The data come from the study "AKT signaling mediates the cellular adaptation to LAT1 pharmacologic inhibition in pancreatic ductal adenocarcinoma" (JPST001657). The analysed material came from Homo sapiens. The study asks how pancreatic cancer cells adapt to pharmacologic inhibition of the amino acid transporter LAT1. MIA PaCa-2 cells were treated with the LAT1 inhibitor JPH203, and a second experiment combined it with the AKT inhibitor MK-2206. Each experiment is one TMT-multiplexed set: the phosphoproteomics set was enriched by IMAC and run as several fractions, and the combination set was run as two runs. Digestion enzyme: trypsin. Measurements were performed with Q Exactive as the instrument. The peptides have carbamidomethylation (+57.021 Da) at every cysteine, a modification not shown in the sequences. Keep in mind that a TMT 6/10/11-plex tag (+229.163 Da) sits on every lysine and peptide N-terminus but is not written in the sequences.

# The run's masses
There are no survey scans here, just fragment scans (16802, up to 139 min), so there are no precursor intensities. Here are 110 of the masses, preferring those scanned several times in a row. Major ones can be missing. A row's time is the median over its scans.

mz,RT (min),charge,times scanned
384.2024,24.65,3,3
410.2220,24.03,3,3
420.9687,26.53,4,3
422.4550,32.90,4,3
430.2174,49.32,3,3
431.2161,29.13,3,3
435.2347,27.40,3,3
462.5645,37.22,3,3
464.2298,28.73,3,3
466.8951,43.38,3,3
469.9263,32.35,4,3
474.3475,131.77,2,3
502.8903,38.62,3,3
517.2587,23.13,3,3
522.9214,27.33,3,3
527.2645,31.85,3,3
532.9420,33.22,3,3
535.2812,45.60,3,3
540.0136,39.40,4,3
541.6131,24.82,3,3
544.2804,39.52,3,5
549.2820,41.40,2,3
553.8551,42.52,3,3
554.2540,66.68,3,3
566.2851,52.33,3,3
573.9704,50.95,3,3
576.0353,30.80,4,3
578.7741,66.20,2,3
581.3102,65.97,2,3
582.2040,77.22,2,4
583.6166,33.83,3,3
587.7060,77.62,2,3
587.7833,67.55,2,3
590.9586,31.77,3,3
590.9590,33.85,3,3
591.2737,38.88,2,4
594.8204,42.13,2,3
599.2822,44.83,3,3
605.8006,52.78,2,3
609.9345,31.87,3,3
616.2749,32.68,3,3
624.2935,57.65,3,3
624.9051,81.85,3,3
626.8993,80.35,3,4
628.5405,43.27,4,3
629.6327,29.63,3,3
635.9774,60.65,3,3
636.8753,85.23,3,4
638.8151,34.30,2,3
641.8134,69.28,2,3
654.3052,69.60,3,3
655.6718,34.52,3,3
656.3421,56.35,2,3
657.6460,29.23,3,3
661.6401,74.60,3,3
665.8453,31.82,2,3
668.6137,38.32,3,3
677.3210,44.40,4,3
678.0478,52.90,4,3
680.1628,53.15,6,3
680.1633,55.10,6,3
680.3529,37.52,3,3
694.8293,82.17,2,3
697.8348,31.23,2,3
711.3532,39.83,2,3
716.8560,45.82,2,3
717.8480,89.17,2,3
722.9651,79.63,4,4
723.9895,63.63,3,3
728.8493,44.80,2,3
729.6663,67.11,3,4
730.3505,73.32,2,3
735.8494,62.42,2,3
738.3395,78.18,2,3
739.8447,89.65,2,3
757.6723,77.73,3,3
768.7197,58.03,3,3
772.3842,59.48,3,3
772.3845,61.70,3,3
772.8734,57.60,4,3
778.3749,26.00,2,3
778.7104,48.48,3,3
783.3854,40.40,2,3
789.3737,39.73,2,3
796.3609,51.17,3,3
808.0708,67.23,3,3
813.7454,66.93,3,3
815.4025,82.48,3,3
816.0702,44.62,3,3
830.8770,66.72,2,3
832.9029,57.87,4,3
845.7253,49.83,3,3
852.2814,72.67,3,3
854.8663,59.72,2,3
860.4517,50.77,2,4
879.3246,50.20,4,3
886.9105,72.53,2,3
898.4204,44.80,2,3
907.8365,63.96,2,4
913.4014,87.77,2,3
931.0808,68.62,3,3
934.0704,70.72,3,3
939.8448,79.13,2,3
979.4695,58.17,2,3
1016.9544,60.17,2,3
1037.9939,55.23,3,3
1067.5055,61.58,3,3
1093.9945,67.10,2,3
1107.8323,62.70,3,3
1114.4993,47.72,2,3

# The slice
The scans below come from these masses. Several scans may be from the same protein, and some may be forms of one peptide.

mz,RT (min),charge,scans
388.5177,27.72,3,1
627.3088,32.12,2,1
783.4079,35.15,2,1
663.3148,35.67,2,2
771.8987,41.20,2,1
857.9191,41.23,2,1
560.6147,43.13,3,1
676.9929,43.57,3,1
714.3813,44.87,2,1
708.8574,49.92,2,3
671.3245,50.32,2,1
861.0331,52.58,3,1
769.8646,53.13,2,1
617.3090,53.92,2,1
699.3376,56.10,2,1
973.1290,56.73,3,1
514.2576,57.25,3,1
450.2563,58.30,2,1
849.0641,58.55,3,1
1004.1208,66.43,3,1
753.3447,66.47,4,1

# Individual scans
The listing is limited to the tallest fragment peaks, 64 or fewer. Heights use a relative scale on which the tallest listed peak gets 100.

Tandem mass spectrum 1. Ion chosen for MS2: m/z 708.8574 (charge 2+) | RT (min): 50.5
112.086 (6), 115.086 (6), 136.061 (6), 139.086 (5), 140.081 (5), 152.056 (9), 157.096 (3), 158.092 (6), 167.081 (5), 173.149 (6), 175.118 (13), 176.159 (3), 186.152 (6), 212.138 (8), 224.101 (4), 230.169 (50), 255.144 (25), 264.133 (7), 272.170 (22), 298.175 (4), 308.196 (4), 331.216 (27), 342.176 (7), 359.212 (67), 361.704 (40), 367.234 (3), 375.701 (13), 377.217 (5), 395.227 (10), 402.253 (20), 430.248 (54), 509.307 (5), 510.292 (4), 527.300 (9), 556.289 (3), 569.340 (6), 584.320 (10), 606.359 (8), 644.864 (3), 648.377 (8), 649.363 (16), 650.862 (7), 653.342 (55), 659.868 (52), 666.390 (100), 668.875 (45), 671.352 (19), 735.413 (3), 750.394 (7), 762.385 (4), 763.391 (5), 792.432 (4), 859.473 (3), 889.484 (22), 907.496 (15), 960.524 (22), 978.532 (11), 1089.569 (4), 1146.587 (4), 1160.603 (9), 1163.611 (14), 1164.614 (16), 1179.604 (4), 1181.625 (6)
Possible identities:
#1 EAPGS(ph)PPLSPR: 0.99
Protein: B-cell CLL/lymphoma 9-like protein (BCL9L, Q86UU0)
Ions assigned: 175.118 = y1 +R; 272.170 = y2 +P; 569.340 = y5 +PLS; 666.390 = y6 +P; 359.212 = b1 +E; 430.248 = b2 +A; 527.300 = b3 +P; 584.320 = b4 +G; 158.092 = y1-NH3; 255.144 = y2-NH3; 342.176 = y3-NH3; 648.377 = y6-H2O; 649.363 = y6-NH3; 735.413 = y7-H3PO4; 792.432 = y8-H3PO4; 889.484 = y9-H3PO4; 653.342 = b5-H3PO4; 750.394 = b6-H3PO4; 960.524 = b8-H3PO4; 331.216 = a1; 402.253 = a2; 659.868 = precursor-H3PO4²⁺; 298.175 = internal PLS; 308.196 = internal PPL; 395.227 = internal PPLS; 112.086 = imm. R-NH3; 230.169 = whole tag

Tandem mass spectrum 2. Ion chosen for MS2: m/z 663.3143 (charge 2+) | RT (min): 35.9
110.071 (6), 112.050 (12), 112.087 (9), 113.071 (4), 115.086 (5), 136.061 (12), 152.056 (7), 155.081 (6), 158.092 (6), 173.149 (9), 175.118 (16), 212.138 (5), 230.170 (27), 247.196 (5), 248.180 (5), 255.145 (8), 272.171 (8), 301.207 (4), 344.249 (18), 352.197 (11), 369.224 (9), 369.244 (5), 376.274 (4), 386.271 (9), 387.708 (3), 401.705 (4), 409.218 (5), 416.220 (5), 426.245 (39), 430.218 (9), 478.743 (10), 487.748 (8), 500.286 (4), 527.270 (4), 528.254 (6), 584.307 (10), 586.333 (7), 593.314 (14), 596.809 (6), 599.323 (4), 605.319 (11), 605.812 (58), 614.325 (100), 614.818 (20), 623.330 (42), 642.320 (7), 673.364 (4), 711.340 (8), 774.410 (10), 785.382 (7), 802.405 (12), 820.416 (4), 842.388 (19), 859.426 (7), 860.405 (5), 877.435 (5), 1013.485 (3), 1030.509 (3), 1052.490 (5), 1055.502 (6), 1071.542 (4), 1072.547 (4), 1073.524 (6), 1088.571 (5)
Possible identities:
#1 RMS(ph)SEGPPR: 0.98
Protein: Ataxin-2 (ATXN2, Q99700)
Ions assigned: 175.118 = y1 +R; 272.171 = y2 +P; 369.224 = y3 +P; 426.245 = y4 +G; 642.320 = y6 +SE; 386.271 = b1 +R; 158.092 = y1-NH3; 255.145 = y2-NH3; 352.197 = y3-NH3; 409.218 = y4-NH3; 711.340 = y7-H3PO4; 842.388 = y8-H3PO4; 500.286 = b2-NH3; 586.333 = b3-H3PO4; 673.364 = b4-H3PO4; 802.405 = b5-H3PO4; 401.705 = b5-H3PO4²⁺; 859.426 = b6-H3PO4; 430.218 = b6-H3PO4²⁺; 478.743 = b7-H3PO4²⁺; 527.270 = b8-H3PO4²⁺; 614.325 = precursor-H3PO4²⁺; 155.081 = internal GP; 112.087 = imm. R-NH3; 230.170 = whole tag

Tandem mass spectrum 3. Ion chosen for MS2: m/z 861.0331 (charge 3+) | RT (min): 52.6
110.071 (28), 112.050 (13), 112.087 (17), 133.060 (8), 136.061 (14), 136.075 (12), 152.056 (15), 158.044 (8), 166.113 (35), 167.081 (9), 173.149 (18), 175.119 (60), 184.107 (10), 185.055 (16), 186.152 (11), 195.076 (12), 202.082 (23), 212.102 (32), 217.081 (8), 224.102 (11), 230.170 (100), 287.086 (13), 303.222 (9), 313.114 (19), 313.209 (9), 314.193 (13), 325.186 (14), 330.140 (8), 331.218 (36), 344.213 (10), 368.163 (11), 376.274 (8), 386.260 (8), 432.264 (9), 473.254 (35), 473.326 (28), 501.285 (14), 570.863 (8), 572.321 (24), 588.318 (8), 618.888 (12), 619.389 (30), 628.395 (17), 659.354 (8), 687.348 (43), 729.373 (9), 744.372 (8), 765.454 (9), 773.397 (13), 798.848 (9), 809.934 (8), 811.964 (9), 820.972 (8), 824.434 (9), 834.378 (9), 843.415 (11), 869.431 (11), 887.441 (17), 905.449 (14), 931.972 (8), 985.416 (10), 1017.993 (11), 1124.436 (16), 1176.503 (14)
Possible identities:
#1 TTS(ph)SANNPNLMYQDECDRR: 0.55
#2 TTSS(ph)ANNPNLMYQDECDRR: 0.30
Protein: Probable ATP-dependent RNA helicase DDX17 (DDX17, Q92841)
Ions assigned (first sequence): 175.119 = y1 +R; 166.113 = y2²⁺ +R; 368.163 = y5²⁺ +ECD; 798.848 = y12²⁺; 331.218 = b1 +T; 432.264 = b2 +T; 985.416 = b7; 313.209 = y2-H2O; 314.193 = y2-NH3; 1124.436 = y8-NH3; 501.285 = b3-H3PO4; 588.318 = b4-H3PO4; 659.354 = b5-H3PO4; 773.397 = b6-H3PO4; 887.441 = b7-H3PO4; 303.222 = a1; 325.186 = internal PNL; 112.087 = imm. R-NH3; 136.075 = imm. Y; 230.170 = whole tag

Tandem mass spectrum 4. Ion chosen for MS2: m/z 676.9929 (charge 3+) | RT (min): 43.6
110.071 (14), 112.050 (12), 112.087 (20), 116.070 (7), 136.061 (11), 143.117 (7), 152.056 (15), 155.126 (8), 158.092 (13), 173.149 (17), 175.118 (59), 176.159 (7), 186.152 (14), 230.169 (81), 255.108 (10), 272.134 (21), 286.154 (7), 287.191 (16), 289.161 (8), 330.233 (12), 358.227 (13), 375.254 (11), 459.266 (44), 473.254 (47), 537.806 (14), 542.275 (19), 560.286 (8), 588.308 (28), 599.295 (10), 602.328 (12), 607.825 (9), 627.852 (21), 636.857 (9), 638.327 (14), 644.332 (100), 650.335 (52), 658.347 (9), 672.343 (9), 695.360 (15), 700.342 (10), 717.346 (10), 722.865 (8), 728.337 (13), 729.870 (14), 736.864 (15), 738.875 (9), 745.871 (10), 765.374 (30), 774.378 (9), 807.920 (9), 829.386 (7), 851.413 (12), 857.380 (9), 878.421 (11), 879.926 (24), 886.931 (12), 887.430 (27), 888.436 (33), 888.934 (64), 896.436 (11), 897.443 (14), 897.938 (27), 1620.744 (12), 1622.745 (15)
Possible identities:
#1 GADS(ph)GEEKEEGINR: 0.99
Protein: Protein PBDC1 (PBDC1, Q9BVG4)
Ions assigned: 175.118 = y1 +R; 289.161 = y2 +N; 459.266 = y4 +GI; 588.308 = y5 +E; 717.346 = y6 +E; 537.806 = y7²⁺ +K; 602.328 = y8²⁺ +E; 695.360 = y10²⁺ +GE; 287.191 = b1 +G; 358.227 = b2 +A; 473.254 = b3 +D; 158.092 = y1-NH3; 272.134 = y2-NH3; 729.870 = y11-H3PO4²⁺; 542.275 = b4-H3PO4; 599.295 = b5-H3PO4; 728.337 = b6-H3PO4; 857.380 = b7-H3PO4; 607.825 = b8-H3PO4²⁺; 672.343 = b9-H3PO4²⁺; 736.864 = b10-H3PO4²⁺; 765.374 = b11-H3PO4²⁺; 330.233 = a2; 644.332 = precursor-H3PO4³⁺; 112.087 = imm. R-NH3; 230.169 = whole tag

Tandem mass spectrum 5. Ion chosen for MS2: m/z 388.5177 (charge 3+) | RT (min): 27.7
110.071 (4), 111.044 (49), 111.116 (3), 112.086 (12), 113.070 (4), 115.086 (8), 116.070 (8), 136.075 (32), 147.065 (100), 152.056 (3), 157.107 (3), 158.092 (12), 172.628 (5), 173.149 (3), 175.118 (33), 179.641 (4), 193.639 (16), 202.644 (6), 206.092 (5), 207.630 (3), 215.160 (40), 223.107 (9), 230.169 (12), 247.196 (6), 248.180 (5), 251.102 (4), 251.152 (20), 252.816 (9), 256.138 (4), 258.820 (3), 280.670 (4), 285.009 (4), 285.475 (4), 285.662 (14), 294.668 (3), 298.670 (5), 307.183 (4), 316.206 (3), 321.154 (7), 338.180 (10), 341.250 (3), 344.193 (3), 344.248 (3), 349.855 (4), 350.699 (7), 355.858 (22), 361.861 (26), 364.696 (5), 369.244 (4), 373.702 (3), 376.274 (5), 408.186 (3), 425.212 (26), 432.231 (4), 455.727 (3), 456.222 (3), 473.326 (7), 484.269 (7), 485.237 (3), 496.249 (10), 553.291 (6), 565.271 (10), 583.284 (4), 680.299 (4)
Possible identities:
#1 RDS(ph)ASYR: 0.95
Protein: Probable ATP-dependent RNA helicase DDX17 (DDX17, Q92841)
Ions assigned: 175.118 = y1 +R; 338.180 = y2 +Y; 425.212 = y3 +S; 496.249 = y4 +A; 193.639 = b1²⁺ +R; 251.152 = b2²⁺ +D; 157.107 = y1-H2O; 158.092 = y1-NH3; 321.154 = y2-NH3; 408.186 = y3-NH3; 565.271 = y5-H3PO4; 680.299 = y6-H3PO4; 484.269 = b2-NH3; 285.662 = b3-H3PO4²⁺; 364.696 = b5-H3PO4²⁺; 355.858 = precursor-H3PO4³⁺; 112.086 = imm. R-NH3; 136.075 = imm. Y; 230.169 = whole tag

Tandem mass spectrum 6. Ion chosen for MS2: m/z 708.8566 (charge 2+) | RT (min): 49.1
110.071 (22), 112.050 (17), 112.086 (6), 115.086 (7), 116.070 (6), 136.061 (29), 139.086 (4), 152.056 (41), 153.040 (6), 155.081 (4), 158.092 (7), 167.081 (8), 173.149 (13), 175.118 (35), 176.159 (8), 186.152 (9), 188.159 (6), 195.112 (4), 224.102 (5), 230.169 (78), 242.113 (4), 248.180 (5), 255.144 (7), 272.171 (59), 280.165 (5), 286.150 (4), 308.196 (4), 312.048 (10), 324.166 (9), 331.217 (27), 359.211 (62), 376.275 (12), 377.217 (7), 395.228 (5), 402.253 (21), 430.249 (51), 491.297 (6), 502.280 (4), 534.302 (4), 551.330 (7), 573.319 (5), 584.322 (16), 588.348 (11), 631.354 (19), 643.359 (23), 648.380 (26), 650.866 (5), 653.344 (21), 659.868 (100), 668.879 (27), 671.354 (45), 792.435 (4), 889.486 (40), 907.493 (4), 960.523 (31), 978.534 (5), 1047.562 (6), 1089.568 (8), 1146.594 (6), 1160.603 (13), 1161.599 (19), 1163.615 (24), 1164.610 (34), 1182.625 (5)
Same precursor as scan 1. A modification may sit on another residue here, which would move the fragments between the two sites. Recurring here: scan 1's b1, b2, b4, y1 and y2.
Possible identities:
#1 EAPGSPPLS(ph)PR: 0.99
Protein: B-cell CLL/lymphoma 9-like protein (BCL9L, Q86UU0)
Ions assigned: 175.118 = y1 +R; 272.171 = y2 +P; 359.211 = b1 +E; 430.249 = b2 +A; 584.322 = b4 +PG; 671.354 = b5 +S; 978.534 = b8 +PPL; 158.092 = y1-NH3; 255.144 = y2-NH3; 551.330 = y5-H3PO4; 648.380 = y6-H3PO4; 792.435 = y8-H3PO4; 889.486 = y9-H3PO4; 653.344 = b5-H2O; 960.523 = b8-H2O; 1047.562 = b9-H3PO4; 331.217 = a1; 402.253 = a2; 643.359 = a5; 659.868 = precursor-H3PO4²⁺; 155.081 = internal PG; 195.112 = internal PP; 224.102 = internal PGS-H2O; 242.113 = internal PGS; 308.196 = internal PPL; 395.228 = internal SPPL; 112.086 = imm. R-NH3; 230.169 = whole tag

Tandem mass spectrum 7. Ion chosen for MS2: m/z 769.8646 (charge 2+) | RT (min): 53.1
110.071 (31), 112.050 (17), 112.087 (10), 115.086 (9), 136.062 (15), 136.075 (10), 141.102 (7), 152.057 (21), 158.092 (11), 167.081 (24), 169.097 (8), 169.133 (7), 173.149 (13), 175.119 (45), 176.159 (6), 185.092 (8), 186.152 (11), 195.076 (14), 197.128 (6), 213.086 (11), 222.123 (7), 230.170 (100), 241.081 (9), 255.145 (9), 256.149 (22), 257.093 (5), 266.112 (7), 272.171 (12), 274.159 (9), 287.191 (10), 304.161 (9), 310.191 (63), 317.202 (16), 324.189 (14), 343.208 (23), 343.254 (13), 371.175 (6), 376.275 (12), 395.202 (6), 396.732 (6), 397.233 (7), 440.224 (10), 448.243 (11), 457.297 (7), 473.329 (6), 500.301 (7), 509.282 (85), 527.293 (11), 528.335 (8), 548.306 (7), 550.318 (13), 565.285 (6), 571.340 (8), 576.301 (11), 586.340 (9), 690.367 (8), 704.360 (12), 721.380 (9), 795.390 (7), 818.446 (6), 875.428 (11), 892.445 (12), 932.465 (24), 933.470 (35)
Possible identities:
#1 SMQQLDPS(ph)PAR: 0.99
Protein: Kinetochore-associated protein DSN1 homolog (DSN1, Q9H410)
Ions assigned: 175.119 = y1 +R; 343.208 = y3 +PA; 317.202 = b1 +S; 448.243 = b2 +M; 576.301 = b3 +Q; 704.360 = b4 +Q; 932.465 = b6 +LD; 158.092 = y1-NH3; 509.282 = y5-H3PO4; 255.145 = y5-H3PO4²⁺; 548.306 = a3; 112.087 = imm. R-NH3; 230.170 = whole tag

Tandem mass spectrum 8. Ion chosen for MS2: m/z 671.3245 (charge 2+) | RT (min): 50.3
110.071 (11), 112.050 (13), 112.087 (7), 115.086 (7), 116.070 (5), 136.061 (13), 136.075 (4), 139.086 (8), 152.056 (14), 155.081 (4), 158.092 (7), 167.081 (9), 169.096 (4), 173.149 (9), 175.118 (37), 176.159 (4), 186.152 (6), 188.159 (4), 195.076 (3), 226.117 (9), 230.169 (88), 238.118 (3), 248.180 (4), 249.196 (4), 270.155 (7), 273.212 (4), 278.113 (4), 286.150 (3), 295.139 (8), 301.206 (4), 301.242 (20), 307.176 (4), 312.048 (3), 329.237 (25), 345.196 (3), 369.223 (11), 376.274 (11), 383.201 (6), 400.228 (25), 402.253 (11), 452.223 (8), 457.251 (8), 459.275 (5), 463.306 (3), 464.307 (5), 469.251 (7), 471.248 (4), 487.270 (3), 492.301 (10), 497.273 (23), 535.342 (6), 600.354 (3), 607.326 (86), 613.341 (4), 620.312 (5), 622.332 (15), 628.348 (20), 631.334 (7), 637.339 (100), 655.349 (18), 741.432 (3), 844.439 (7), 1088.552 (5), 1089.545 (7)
Possible identities:
#1 VYDPAS(ph)PQR: 0.99
Protein: WD repeat-containing protein 74 (WDR74, Q6RFH5)
Ions assigned: 175.118 = y1 +R; 400.228 = y3 +PQ; 329.237 = b1 +V; 492.301 = b2 +Y; 607.326 = b3 +D; 158.092 = y1-NH3; 286.150 = y2-NH3; 383.201 = y3-NH3; 469.251 = y4-H3PO4; 637.339 = y6-H3PO4; 844.439 = b6-H3PO4; 301.242 = a1; 464.307 = a2; 622.332 = precursor-H3PO4²⁺; 169.096 = internal PA; 226.117 = internal PQ; 112.087 = imm. R-NH3; 136.075 = imm. Y; 230.169 = whole tag

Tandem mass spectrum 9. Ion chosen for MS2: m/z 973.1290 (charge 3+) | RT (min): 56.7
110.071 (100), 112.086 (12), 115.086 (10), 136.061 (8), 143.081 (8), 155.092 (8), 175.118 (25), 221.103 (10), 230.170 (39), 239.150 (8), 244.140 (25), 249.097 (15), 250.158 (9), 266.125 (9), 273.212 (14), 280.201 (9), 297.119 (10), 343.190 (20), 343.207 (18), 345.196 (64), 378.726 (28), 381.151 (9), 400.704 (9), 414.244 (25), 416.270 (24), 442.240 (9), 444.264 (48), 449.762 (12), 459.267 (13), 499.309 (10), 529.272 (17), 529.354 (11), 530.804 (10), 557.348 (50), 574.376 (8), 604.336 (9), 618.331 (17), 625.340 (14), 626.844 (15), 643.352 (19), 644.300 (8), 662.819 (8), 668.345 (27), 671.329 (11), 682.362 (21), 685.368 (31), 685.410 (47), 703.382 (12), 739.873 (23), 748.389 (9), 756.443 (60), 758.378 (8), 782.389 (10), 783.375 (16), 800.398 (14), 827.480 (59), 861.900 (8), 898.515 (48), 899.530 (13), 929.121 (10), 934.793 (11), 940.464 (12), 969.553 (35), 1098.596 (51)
Possible identities:
#1 DVLQAAAAEHQDQGQEVN(deam)GEVRS(ph)R: 0.90
Protein: Golgin subfamily A member 3 (GOLGA3, Q08378)
Ions assigned: 175.118 = y1 +R; 345.196 = b1 +D; 444.264 = b2 +V; 557.348 = b3 +L; 685.410 = b4 +Q; 756.443 = b5 +A; 827.480 = b6 +A; 898.515 = b7 +A; 969.553 = b8 +A; 1098.596 = b9 +E; 618.331 = b10²⁺ +H; 682.362 = b11²⁺ +Q; 739.873 = b12²⁺ +D; 244.140 = y2-H3PO4; 499.309 = y4-H3PO4; 250.158 = y4-H3PO4²⁺; 685.368 = y6-H3PO4; 343.190 = y6-H3PO4²⁺; 800.398 = y7-H3PO4; 400.704 = y7-H3PO4²⁺; 671.329 = y12-H3PO4²⁺; 416.270 = a2; 529.354 = a3; 940.464 = precursor-H3PO4³⁺; 115.086 = internal AA-CO; 143.081 = internal AA; 266.125 = internal HQ; 381.151 = internal HQD; 442.240 = internal GEVR; 110.071 = imm. H; 112.086 = imm. R-NH3; 230.170 = whole tag

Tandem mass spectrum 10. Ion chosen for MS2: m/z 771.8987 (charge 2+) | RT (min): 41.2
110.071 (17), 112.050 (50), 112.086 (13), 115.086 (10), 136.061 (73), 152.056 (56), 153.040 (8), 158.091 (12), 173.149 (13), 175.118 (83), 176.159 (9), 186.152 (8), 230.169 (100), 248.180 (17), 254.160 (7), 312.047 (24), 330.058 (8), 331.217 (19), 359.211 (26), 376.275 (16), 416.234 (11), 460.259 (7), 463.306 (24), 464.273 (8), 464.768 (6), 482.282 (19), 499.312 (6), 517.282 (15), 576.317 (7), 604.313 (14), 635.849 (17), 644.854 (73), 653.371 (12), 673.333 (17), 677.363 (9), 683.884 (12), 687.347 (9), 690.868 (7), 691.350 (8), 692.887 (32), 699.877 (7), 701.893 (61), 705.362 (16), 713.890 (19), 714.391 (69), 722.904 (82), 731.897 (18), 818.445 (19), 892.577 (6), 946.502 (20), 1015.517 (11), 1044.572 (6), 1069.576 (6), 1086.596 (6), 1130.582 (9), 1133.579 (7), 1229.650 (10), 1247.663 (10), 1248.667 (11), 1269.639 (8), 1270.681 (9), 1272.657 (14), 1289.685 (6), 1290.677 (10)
Possible identities:
#1 EGTSTLQS(ph)VRR: 0.99
Protein: Sorting nexin-11 (SNX11, Q9Y5W9)
Ions assigned: 175.118 = y1 +R; 331.217 = y2 +R; 359.211 = b1 +E; 416.234 = b2 +G; 517.282 = b3 +T; 604.313 = b4 +S; 705.362 = b5 +T; 818.445 = b6 +L; 946.502 = b7 +Q; 158.091 = y1-NH3; 499.312 = y4-H3PO4; 464.768 = y8-H3PO4²⁺; 1086.596 = y10-H3PO4; 687.347 = b5-H2O; 1015.517 = b8-H3PO4; 1270.681 = b10-H3PO4; 635.849 = b10-H3PO4²⁺; 576.317 = a4; 677.363 = a5; 722.904 = precursor-H3PO4²⁺; 112.086 = imm. R-NH3; 230.169 = whole tag

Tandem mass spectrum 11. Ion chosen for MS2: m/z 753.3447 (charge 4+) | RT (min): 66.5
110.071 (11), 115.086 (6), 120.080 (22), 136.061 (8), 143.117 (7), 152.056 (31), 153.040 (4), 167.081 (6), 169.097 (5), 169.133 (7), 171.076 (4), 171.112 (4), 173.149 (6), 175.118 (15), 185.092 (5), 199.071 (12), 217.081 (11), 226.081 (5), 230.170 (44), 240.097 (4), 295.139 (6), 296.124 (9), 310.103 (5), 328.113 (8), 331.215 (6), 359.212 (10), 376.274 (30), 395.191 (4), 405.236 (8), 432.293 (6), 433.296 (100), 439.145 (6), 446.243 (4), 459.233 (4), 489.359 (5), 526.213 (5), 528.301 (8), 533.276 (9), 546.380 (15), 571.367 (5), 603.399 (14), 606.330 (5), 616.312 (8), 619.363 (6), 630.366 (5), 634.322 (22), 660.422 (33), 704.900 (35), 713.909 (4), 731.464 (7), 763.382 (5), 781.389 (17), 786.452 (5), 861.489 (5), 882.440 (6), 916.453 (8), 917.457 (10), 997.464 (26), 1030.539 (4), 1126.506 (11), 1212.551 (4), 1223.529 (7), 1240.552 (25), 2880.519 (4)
Possible identities:
#1 ESSTFTDENPSETEES(ph)EAAGGIGK: 0.40
#2 ESSTFTDENPS(ph)ETEESEAAGGIGK: 0.35
#3 ESSTFTDENPSET(ph)EESEAAGGIGK: 0.25
Protein: Isoform 3 of Ligand-dependent corepressor (LCOR, Q96JN0-3)
Ions assigned (first sequence): 376.274 = y1 +K; 433.296 = y2 +G; 546.380 = y3 +I; 603.399 = y4 +G; 660.422 = y5 +G; 731.464 = y6 +A; 359.212 = b1 +E; 446.243 = b2 +S; 533.276 = b3 +S; 634.322 = b4 +T; 781.389 = b5 +F; 882.440 = b6 +T; 997.464 = b7 +D; 1126.506 = b8 +E; 1240.552 = b9 +N; 616.312 = b4-H2O; 763.382 = b5-H2O; 1223.529 = b9-NH3; 331.215 = a1; 606.330 = a4; 1212.551 = a9; 143.117 = internal GI-CO; 167.081 = internal PS-H2O; 171.112 = internal GI; 185.092 = internal PS; 199.071 = internal TD-H2O; 217.081 = internal TD; 120.080 = imm. F; 230.170 = whole tag

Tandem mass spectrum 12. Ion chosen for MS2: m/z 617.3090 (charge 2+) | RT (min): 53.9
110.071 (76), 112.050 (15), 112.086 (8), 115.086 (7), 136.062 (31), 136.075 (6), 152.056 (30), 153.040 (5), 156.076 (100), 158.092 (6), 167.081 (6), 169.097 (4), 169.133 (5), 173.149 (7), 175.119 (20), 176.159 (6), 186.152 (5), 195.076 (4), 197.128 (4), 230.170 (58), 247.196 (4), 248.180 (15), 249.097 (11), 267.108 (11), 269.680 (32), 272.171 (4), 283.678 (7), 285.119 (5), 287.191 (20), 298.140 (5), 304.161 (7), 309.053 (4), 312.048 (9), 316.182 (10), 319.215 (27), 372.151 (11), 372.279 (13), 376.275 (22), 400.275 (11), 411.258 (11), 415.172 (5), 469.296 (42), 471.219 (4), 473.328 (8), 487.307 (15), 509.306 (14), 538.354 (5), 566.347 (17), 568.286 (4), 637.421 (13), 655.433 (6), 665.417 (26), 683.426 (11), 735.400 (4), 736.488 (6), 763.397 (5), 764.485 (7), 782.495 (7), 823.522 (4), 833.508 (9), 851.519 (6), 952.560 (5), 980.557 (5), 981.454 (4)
Possible identities:
#1 GIS(ph)PVVSEH: 0.99
Protein: Ataxin-2 (ATXN2, Q99700)
Ions assigned: 156.076 = y1 +H; 285.119 = y2 +E; 372.151 = y3 +S; 471.219 = y4 +V; 287.191 = b1 +G; 400.275 = b2 +I; 763.397 = b5 +S(ph)PV; 267.108 = y2-H2O; 469.296 = b3-H3PO4; 566.347 = b4-H3PO4; 665.417 = b5-H3PO4; 764.485 = b6-H3PO4; 851.519 = b7-H3PO4; 980.557 = b8-H3PO4; 372.279 = a2; 735.400 = a5; 169.133 = internal PV-CO; 197.128 = internal PV; 110.071 = imm. H; 230.170 = whole tag

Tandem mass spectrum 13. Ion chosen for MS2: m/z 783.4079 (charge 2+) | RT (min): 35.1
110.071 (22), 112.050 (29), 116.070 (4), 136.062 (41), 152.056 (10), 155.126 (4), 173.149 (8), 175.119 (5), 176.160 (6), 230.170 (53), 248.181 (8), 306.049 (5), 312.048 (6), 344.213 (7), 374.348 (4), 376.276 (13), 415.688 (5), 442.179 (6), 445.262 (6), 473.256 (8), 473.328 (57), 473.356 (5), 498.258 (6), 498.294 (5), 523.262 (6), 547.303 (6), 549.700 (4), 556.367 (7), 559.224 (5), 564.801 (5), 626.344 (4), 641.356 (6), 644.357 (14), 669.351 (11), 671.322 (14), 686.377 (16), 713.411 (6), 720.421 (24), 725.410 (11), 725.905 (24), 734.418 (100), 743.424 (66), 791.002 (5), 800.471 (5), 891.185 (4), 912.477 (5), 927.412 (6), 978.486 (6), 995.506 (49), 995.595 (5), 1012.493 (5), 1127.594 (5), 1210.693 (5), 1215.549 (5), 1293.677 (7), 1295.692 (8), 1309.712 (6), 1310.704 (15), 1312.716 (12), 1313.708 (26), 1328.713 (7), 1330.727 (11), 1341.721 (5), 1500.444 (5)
Possible identities:
#1 NEGRPET(ph)PK: 0.99
Protein: Nipped-B-like protein (NIPBL, Q6KC79)
Ions assigned: 376.276 = y1 +K; 473.328 = y2 +P; 344.213 = b1 +N; 473.256 = b2 +E; 686.377 = b4 +GR; 912.477 = b6 +PE; 556.367 = y3-H3PO4; 498.294 = y7-H3PO4²⁺; 669.351 = b4-NH3; 995.506 = b7-H3PO4; 498.258 = b7-H3PO4²⁺; 445.262 = a2; 734.418 = precursor-H3PO4²⁺; 230.170 = whole tag

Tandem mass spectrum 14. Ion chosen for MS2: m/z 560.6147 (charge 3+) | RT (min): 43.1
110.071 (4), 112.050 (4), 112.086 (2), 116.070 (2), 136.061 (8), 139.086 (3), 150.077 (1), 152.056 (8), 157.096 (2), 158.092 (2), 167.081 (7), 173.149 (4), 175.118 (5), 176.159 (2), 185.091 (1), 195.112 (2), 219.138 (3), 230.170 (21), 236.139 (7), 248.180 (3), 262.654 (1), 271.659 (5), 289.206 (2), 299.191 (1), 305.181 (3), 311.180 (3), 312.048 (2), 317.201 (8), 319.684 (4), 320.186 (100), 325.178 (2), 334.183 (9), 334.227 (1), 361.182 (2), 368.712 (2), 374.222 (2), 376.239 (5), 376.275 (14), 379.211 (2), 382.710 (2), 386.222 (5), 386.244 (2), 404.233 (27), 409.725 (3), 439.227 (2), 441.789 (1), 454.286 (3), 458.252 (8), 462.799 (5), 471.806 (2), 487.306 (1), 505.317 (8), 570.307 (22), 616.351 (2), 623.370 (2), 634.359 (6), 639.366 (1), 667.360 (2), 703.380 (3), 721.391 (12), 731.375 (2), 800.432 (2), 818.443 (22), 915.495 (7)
Possible identities:
#1 SSPS(ph)PPPSEEK: 0.98
Protein: Sorting nexin-11 (SNX11, Q9Y5W9)
Ions assigned: 376.275 = y1 +K; 505.317 = y2 +E; 634.359 = y3 +E; 721.391 = y4 +S; 818.443 = y5 +P; 409.725 = y5²⁺; 915.495 = y6 +P; 458.252 = y6²⁺; 317.201 = b1 +S; 404.233 = b2 +S; 487.306 = y2-H2O; 616.351 = y3-H2O; 703.380 = y4-H2O; 800.432 = y5-H2O; 386.222 = b2-H2O; 570.307 = b4-H3PO4; 667.360 = b5-H3PO4; 289.206 = a1; 376.239 = a2; 230.170 = whole tag

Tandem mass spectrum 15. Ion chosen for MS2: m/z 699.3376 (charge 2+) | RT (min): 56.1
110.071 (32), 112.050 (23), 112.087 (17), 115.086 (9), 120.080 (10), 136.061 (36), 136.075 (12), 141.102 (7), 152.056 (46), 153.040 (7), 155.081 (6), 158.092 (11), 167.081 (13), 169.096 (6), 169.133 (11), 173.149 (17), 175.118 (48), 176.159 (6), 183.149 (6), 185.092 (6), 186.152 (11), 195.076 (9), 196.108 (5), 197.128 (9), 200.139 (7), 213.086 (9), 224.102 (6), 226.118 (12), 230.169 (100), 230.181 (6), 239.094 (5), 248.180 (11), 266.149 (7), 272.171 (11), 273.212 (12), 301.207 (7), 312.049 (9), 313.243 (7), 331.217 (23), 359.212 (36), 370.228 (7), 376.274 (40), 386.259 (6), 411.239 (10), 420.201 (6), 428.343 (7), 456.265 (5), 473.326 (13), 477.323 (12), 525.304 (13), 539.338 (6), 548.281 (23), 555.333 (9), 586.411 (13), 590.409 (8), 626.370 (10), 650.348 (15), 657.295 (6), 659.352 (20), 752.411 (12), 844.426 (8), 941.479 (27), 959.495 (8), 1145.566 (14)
Possible identities:
#1 EPVAGS(ph)PFER: 0.99
Protein: Hypermethylated in cancer 2 protein (HIC2, Q96JB3)
Ions assigned: 175.118 = y1 +R; 548.281 = y4 +PFE; 359.212 = b1 +E; 456.265 = b2 +P; 555.333 = b3 +V; 626.370 = b4 +A; 158.092 = y1-NH3; 844.426 = y8-H3PO4; 941.479 = y9-H3PO4; 752.411 = b6-H3PO4; 331.217 = a1; 650.348 = precursor-H3PO4²⁺; 112.087 = imm. R-NH3; 120.080 = imm. F; 230.169 = whole tag

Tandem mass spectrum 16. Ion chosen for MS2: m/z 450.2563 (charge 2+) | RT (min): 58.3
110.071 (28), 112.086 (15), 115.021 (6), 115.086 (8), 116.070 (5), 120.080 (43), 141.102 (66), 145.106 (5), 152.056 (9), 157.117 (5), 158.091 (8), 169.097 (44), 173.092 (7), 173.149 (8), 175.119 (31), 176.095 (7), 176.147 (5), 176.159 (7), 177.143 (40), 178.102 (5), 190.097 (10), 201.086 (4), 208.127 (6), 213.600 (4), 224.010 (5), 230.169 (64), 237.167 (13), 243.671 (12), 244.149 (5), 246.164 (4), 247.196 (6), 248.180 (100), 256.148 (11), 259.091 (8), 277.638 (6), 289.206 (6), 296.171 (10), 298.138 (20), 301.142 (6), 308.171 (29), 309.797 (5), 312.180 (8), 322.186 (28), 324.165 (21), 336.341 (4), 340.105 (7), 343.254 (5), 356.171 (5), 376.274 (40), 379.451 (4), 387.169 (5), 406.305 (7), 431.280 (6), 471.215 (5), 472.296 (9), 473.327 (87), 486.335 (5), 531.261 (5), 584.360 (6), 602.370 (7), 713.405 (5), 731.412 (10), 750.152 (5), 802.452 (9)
Possible identities: not identified

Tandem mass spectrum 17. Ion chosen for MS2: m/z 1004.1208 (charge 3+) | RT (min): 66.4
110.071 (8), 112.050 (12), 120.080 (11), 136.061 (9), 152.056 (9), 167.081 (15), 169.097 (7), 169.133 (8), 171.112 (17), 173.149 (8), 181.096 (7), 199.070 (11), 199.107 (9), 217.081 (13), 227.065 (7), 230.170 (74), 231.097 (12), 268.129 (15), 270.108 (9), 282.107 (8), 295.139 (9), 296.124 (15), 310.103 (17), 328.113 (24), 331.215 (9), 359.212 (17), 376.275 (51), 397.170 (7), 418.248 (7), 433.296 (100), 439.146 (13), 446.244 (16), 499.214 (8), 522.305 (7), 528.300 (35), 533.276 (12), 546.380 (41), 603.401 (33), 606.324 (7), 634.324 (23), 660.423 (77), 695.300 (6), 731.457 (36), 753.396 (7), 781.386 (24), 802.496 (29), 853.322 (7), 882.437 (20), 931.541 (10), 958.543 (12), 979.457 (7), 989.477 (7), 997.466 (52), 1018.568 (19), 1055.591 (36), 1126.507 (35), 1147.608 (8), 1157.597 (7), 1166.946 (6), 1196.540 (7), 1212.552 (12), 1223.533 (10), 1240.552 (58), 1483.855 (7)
Possible identities:
#1 ESSTFTDENPS(ph)ETEESEAAGGIGK: 0.60
#2 ESSTFTDENPSET(ph)EESEAAGGIGK: 0.40
Protein: Isoform 3 of Ligand-dependent corepressor (LCOR, Q96JN0-3)
Ions assigned (first sequence): 376.275 = y1 +K; 433.296 = y2 +G; 546.380 = y3 +I; 603.401 = y4 +G; 660.423 = y5 +G; 731.457 = y6 +A; 802.496 = y7 +A; 931.541 = y8 +E; 1018.568 = y9 +S; 1147.608 = y10 +E; 359.212 = b1 +E; 446.244 = b2 +S; 533.276 = b3 +S; 634.324 = b4 +T; 781.386 = b5 +F; 882.437 = b6 +T; 997.466 = b7 +D; 1126.507 = b8 +E; 1240.552 = b9 +N; 979.457 = b7-H2O; 1223.533 = b9-NH3; 331.215 = a1; 418.248 = a2; 606.324 = a4; 753.396 = a5; 1212.552 = a9; 171.112 = internal GI; 199.070 = internal TD-H2O; 217.081 = internal TD; 231.097 = internal ET; 120.080 = imm. F; 230.170 = whole tag

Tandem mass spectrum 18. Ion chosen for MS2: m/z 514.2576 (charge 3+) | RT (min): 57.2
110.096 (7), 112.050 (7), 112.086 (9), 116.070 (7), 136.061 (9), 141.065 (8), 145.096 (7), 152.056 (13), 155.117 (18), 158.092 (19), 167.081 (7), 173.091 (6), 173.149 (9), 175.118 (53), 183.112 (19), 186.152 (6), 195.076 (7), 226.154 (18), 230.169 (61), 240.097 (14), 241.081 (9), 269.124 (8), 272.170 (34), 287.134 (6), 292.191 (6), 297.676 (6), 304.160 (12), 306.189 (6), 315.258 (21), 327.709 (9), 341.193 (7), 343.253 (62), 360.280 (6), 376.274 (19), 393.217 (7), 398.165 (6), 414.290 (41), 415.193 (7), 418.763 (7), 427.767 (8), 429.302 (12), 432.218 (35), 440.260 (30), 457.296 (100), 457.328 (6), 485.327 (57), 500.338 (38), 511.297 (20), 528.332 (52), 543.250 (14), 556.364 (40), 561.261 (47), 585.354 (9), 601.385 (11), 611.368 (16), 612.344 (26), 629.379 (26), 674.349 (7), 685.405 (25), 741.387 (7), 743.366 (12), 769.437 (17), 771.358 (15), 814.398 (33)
Possible identities:
#1 LNATAS(ph)LEQER: 0.99
Protein: Wolframin (WFS1, O76024)
Ions assigned: 175.118 = y1 +R; 304.160 = y2 +E; 432.218 = y3 +Q; 561.261 = y4 +E; 674.349 = y5 +L; 343.253 = b1 +L; 457.296 = b2 +N; 528.332 = b3 +A; 629.379 = b4 +T; 158.092 = y1-NH3; 287.134 = y2-NH3; 415.193 = y3-NH3; 543.250 = y4-H2O; 743.366 = y6-H3PO4; 814.398 = y7-H3PO4; 611.368 = b4-H2O; 769.437 = b6-H3PO4; 315.258 = a1; 429.302 = a2; 500.338 = a3; 601.385 = a4; 145.096 = internal AT-CO; 173.091 = internal AT; 112.086 = imm. R-NH3; 230.169 = whole tag

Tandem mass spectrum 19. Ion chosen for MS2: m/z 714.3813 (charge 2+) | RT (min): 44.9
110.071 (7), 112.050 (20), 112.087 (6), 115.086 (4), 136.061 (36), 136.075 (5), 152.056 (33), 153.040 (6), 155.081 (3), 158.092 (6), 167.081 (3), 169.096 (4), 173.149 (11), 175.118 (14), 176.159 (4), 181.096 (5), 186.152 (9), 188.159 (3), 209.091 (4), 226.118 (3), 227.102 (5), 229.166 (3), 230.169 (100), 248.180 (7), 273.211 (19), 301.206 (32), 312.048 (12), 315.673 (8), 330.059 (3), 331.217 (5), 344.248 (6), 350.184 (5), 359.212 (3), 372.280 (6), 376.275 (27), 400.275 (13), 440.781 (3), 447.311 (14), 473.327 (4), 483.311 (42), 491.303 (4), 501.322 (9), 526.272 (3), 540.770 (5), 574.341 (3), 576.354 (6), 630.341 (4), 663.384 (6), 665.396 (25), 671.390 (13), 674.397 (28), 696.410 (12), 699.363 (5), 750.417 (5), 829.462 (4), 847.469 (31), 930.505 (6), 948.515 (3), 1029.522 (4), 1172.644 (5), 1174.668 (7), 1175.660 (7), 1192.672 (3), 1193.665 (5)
Possible identities:
#1 AVT(ph)PSSEAK: 0.99
Protein: Ataxin-2 (ATXN2, Q99700)
Ions assigned: 376.275 = y1 +K; 447.311 = y2 +A; 576.354 = y3 +E; 663.384 = y4 +S; 750.417 = y5 +S; 847.469 = y6 +P; 301.206 = b1 +A; 400.275 = b2 +V; 829.462 = y6-H2O; 930.505 = y7-H3PO4; 483.311 = b3-H3PO4; 273.211 = a1; 372.280 = a2; 665.396 = precursor-H3PO4²⁺; 230.169 = whole tag

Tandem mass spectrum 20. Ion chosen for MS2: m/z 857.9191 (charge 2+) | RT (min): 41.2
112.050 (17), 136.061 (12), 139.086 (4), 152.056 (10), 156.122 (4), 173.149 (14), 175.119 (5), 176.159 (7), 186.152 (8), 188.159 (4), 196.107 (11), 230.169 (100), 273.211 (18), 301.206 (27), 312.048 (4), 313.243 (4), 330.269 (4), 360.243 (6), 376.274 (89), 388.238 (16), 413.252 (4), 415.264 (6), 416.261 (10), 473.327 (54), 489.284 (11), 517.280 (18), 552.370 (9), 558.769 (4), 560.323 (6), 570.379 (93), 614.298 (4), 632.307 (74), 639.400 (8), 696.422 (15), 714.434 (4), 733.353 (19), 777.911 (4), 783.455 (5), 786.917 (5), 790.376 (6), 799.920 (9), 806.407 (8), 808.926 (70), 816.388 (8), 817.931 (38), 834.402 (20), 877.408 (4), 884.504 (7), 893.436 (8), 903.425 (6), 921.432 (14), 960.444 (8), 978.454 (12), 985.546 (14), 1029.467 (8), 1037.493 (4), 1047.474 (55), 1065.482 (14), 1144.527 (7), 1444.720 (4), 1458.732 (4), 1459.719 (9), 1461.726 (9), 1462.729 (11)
Possible identities:
#1 ASEDTTSGS(ph)PPK: 0.99
Protein: Apoptosis inhibitor 5 (API5, Q9BZZ5)
Ions assigned: 376.274 = y1 +K; 473.327 = y2 +P; 570.379 = y3 +P; 301.206 = b1 +A; 388.238 = b2 +S; 517.280 = b3 +E; 632.307 = b4 +D; 733.353 = b5 +T; 834.402 = b6 +T; 921.432 = b7 +S; 978.454 = b8 +G; 552.370 = y3-H2O; 639.400 = y4-H3PO4; 696.422 = y5-H3PO4; 783.455 = y6-H3PO4; 884.504 = y7-H3PO4; 985.546 = y8-H3PO4; 614.298 = b4-H2O; 816.388 = b6-H2O; 903.425 = b7-H2O; 960.444 = b8-H2O; 1047.474 = b9-H3PO4; 1144.527 = b10-H3PO4; 273.211 = a1; 360.243 = a2; 489.284 = a3; 806.407 = a6; 893.436 = a7; 808.926 = precursor-H3PO4²⁺; 230.169 = whole tag

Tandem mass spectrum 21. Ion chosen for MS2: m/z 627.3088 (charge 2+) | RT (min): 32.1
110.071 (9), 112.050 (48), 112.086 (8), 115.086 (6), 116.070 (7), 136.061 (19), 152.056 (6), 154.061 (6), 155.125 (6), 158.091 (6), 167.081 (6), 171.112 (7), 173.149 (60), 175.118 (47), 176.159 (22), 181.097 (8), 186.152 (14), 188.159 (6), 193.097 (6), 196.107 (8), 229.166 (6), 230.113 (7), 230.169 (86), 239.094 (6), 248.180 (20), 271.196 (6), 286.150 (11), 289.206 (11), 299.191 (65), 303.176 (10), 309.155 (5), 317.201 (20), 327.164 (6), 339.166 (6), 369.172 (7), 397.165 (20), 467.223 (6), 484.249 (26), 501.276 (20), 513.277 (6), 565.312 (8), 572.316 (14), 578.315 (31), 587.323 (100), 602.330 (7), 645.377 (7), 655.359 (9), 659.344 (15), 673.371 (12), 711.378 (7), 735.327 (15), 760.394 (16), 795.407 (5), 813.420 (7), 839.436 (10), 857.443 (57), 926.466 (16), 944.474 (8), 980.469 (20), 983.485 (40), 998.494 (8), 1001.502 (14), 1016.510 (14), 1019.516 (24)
Possible identities:
#1 S(ph)PTSAPTQR: 0.99
Protein: Tensin-2 (TNS2, Q63HR2)
Ions assigned: 175.118 = y1 +R; 303.176 = y2 +Q; 501.276 = y4 +PT; 572.316 = y5 +A; 659.344 = y6 +S; 760.394 = y7 +T; 857.443 = y8 +P; 397.165 = b1 +S(ph); 158.091 = y1-NH3; 286.150 = y2-NH3; 484.249 = y4-NH3; 839.436 = y8-H2O; 655.359 = b5-H3PO4; 735.327 = b5-H2O; 369.172 = a1; 578.315 = precursor-H3PO4²⁺; 309.155 = internal PTQ-H2O; 327.164 = internal PTQ; 112.086 = imm. R-NH3; 230.169 = whole tag

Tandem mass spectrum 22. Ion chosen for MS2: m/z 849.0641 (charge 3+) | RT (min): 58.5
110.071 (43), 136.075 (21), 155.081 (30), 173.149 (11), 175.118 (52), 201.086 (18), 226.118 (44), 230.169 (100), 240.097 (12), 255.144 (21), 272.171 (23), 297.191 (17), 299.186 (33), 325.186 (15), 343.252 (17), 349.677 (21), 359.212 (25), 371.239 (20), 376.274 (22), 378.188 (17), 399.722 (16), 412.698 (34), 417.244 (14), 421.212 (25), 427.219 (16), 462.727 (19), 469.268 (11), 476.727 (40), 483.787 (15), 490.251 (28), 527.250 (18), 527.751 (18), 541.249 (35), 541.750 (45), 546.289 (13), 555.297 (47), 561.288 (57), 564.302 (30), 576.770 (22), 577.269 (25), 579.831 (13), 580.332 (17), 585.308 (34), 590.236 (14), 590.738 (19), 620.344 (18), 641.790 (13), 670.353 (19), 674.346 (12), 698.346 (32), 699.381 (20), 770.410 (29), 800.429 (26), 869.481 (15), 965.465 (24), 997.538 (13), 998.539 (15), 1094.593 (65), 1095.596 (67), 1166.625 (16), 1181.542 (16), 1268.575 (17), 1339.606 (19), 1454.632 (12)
Possible identities:
#1 EMAHGS(ph)QEAEAPGAVAGAAEVPR via the M+1 peak: 0.99
Protein: NudC domain-containing protein 3 (NUDCD3, Q8IVD9)
Ions assigned: 175.118 = y1 +R; 272.171 = y2 +P; 371.239 = y3 +V; 699.381 = y7; 770.410 = y8 +A; 869.481 = y9 +V; 997.538 = y11 +GA; 1094.593 = y12 +P; 359.212 = b1 +E; 490.251 = b2 +M; 561.288 = b3 +A; 698.346 = b4 +H; 349.677 = b4²⁺; 378.188 = b5²⁺ +G; 590.236 = b8²⁺ +S(ph)QE; 255.144 = y2-NH3; 674.346 = y15-H2O²⁺; 412.698 = b6-H3PO4²⁺; 476.727 = b7-H3PO4²⁺; 541.249 = b8-H3PO4²⁺; 576.770 = b9-H3PO4²⁺; 670.353 = a4; 226.118 = internal APG; 325.186 = internal PGAV; 110.071 = imm. H; 230.169 = whole tag; 541.750 = b8-H3PO4²⁺ iso1; 577.269 = b9-H3PO4²⁺ iso1; 590.738 = b8²⁺ iso1; 998.539 = y11 iso1; 1095.596 = y12 iso1

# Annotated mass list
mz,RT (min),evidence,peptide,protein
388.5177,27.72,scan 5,RDS(ph)ASYR,DDX17
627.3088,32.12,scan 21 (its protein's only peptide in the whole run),S(ph)PTSAPTQR,TNS2 (rests on one peptide)
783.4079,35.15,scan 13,NEGRPET(ph)PK,NIPBL
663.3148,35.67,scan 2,RMS(ph)SEGPPR,ATXN2
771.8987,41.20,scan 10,EGTSTLQS(ph)VRR,SNX11
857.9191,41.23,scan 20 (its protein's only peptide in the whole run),ASEDTTSGS(ph)PPK,API5 (rests on one peptide)
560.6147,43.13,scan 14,SSPS(ph)PPPSEEK,SNX11
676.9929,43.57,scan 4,GADS(ph)GEEKEEGINR,PBDC1
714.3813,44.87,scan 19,AVT(ph)PSSEAK,ATXN2
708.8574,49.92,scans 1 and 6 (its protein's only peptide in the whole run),EAPGSPPLS(ph)PR,BCL9L (rests on one peptide)
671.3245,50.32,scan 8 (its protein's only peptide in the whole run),VYDPAS(ph)PQR,WDR74 (rests on one peptide)
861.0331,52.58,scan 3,TTS(ph)SANNPNLMYQDECDRR (site uncertain),DDX17
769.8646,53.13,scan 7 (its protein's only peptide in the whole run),SMQQLDPS(ph)PAR,DSN1 (rests on one peptide)
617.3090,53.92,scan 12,GIS(ph)PVVSEH,ATXN2
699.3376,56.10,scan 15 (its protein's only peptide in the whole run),EPVAGS(ph)PFER,HIC2 (rests on one peptide)
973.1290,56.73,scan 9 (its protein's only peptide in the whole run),DVLQAAAAEHQDQGQEVN(deam)GEVRS(ph)R,GOLGA3 (rests on one peptide)
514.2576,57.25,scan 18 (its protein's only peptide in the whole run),LNATAS(ph)LEQER,WFS1 (rests on one peptide)
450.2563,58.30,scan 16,unknown,-
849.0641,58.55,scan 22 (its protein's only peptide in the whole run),EMAHGS(ph)QEAEAPGAVAGAAEVPR via the M+1 peak,NUDCD3 (rests on one peptide)
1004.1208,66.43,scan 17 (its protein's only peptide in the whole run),ESSTFTDENPS(ph)ETEESEAAGGIGK (site uncertain),LCOR (rests on one peptide)
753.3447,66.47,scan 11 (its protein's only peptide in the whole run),ESSTFTDENPSETEES(ph)EAAGGIGK (site uncertain),LCOR (rests on one peptide)

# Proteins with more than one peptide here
- Scans 2, 12 and 19: 3 peptides of Ataxin-2 (ATXN2, Q99700). These scans cover residues 614-622, 739-747 and 782-790 of its 1313 residues.
- Scans 3 and 5: 2 peptides of Probable ATP-dependent RNA helicase DDX17 (DDX17, Q92841). These scans cover residues 569-587 and 597-603 of its 729 residues.
- Scans 10 and 14: 2 peptides of Sorting nexin-11 (SNX11, Q9Y5W9). These scans cover residues 191-201 and 239-249 of its 270 residues.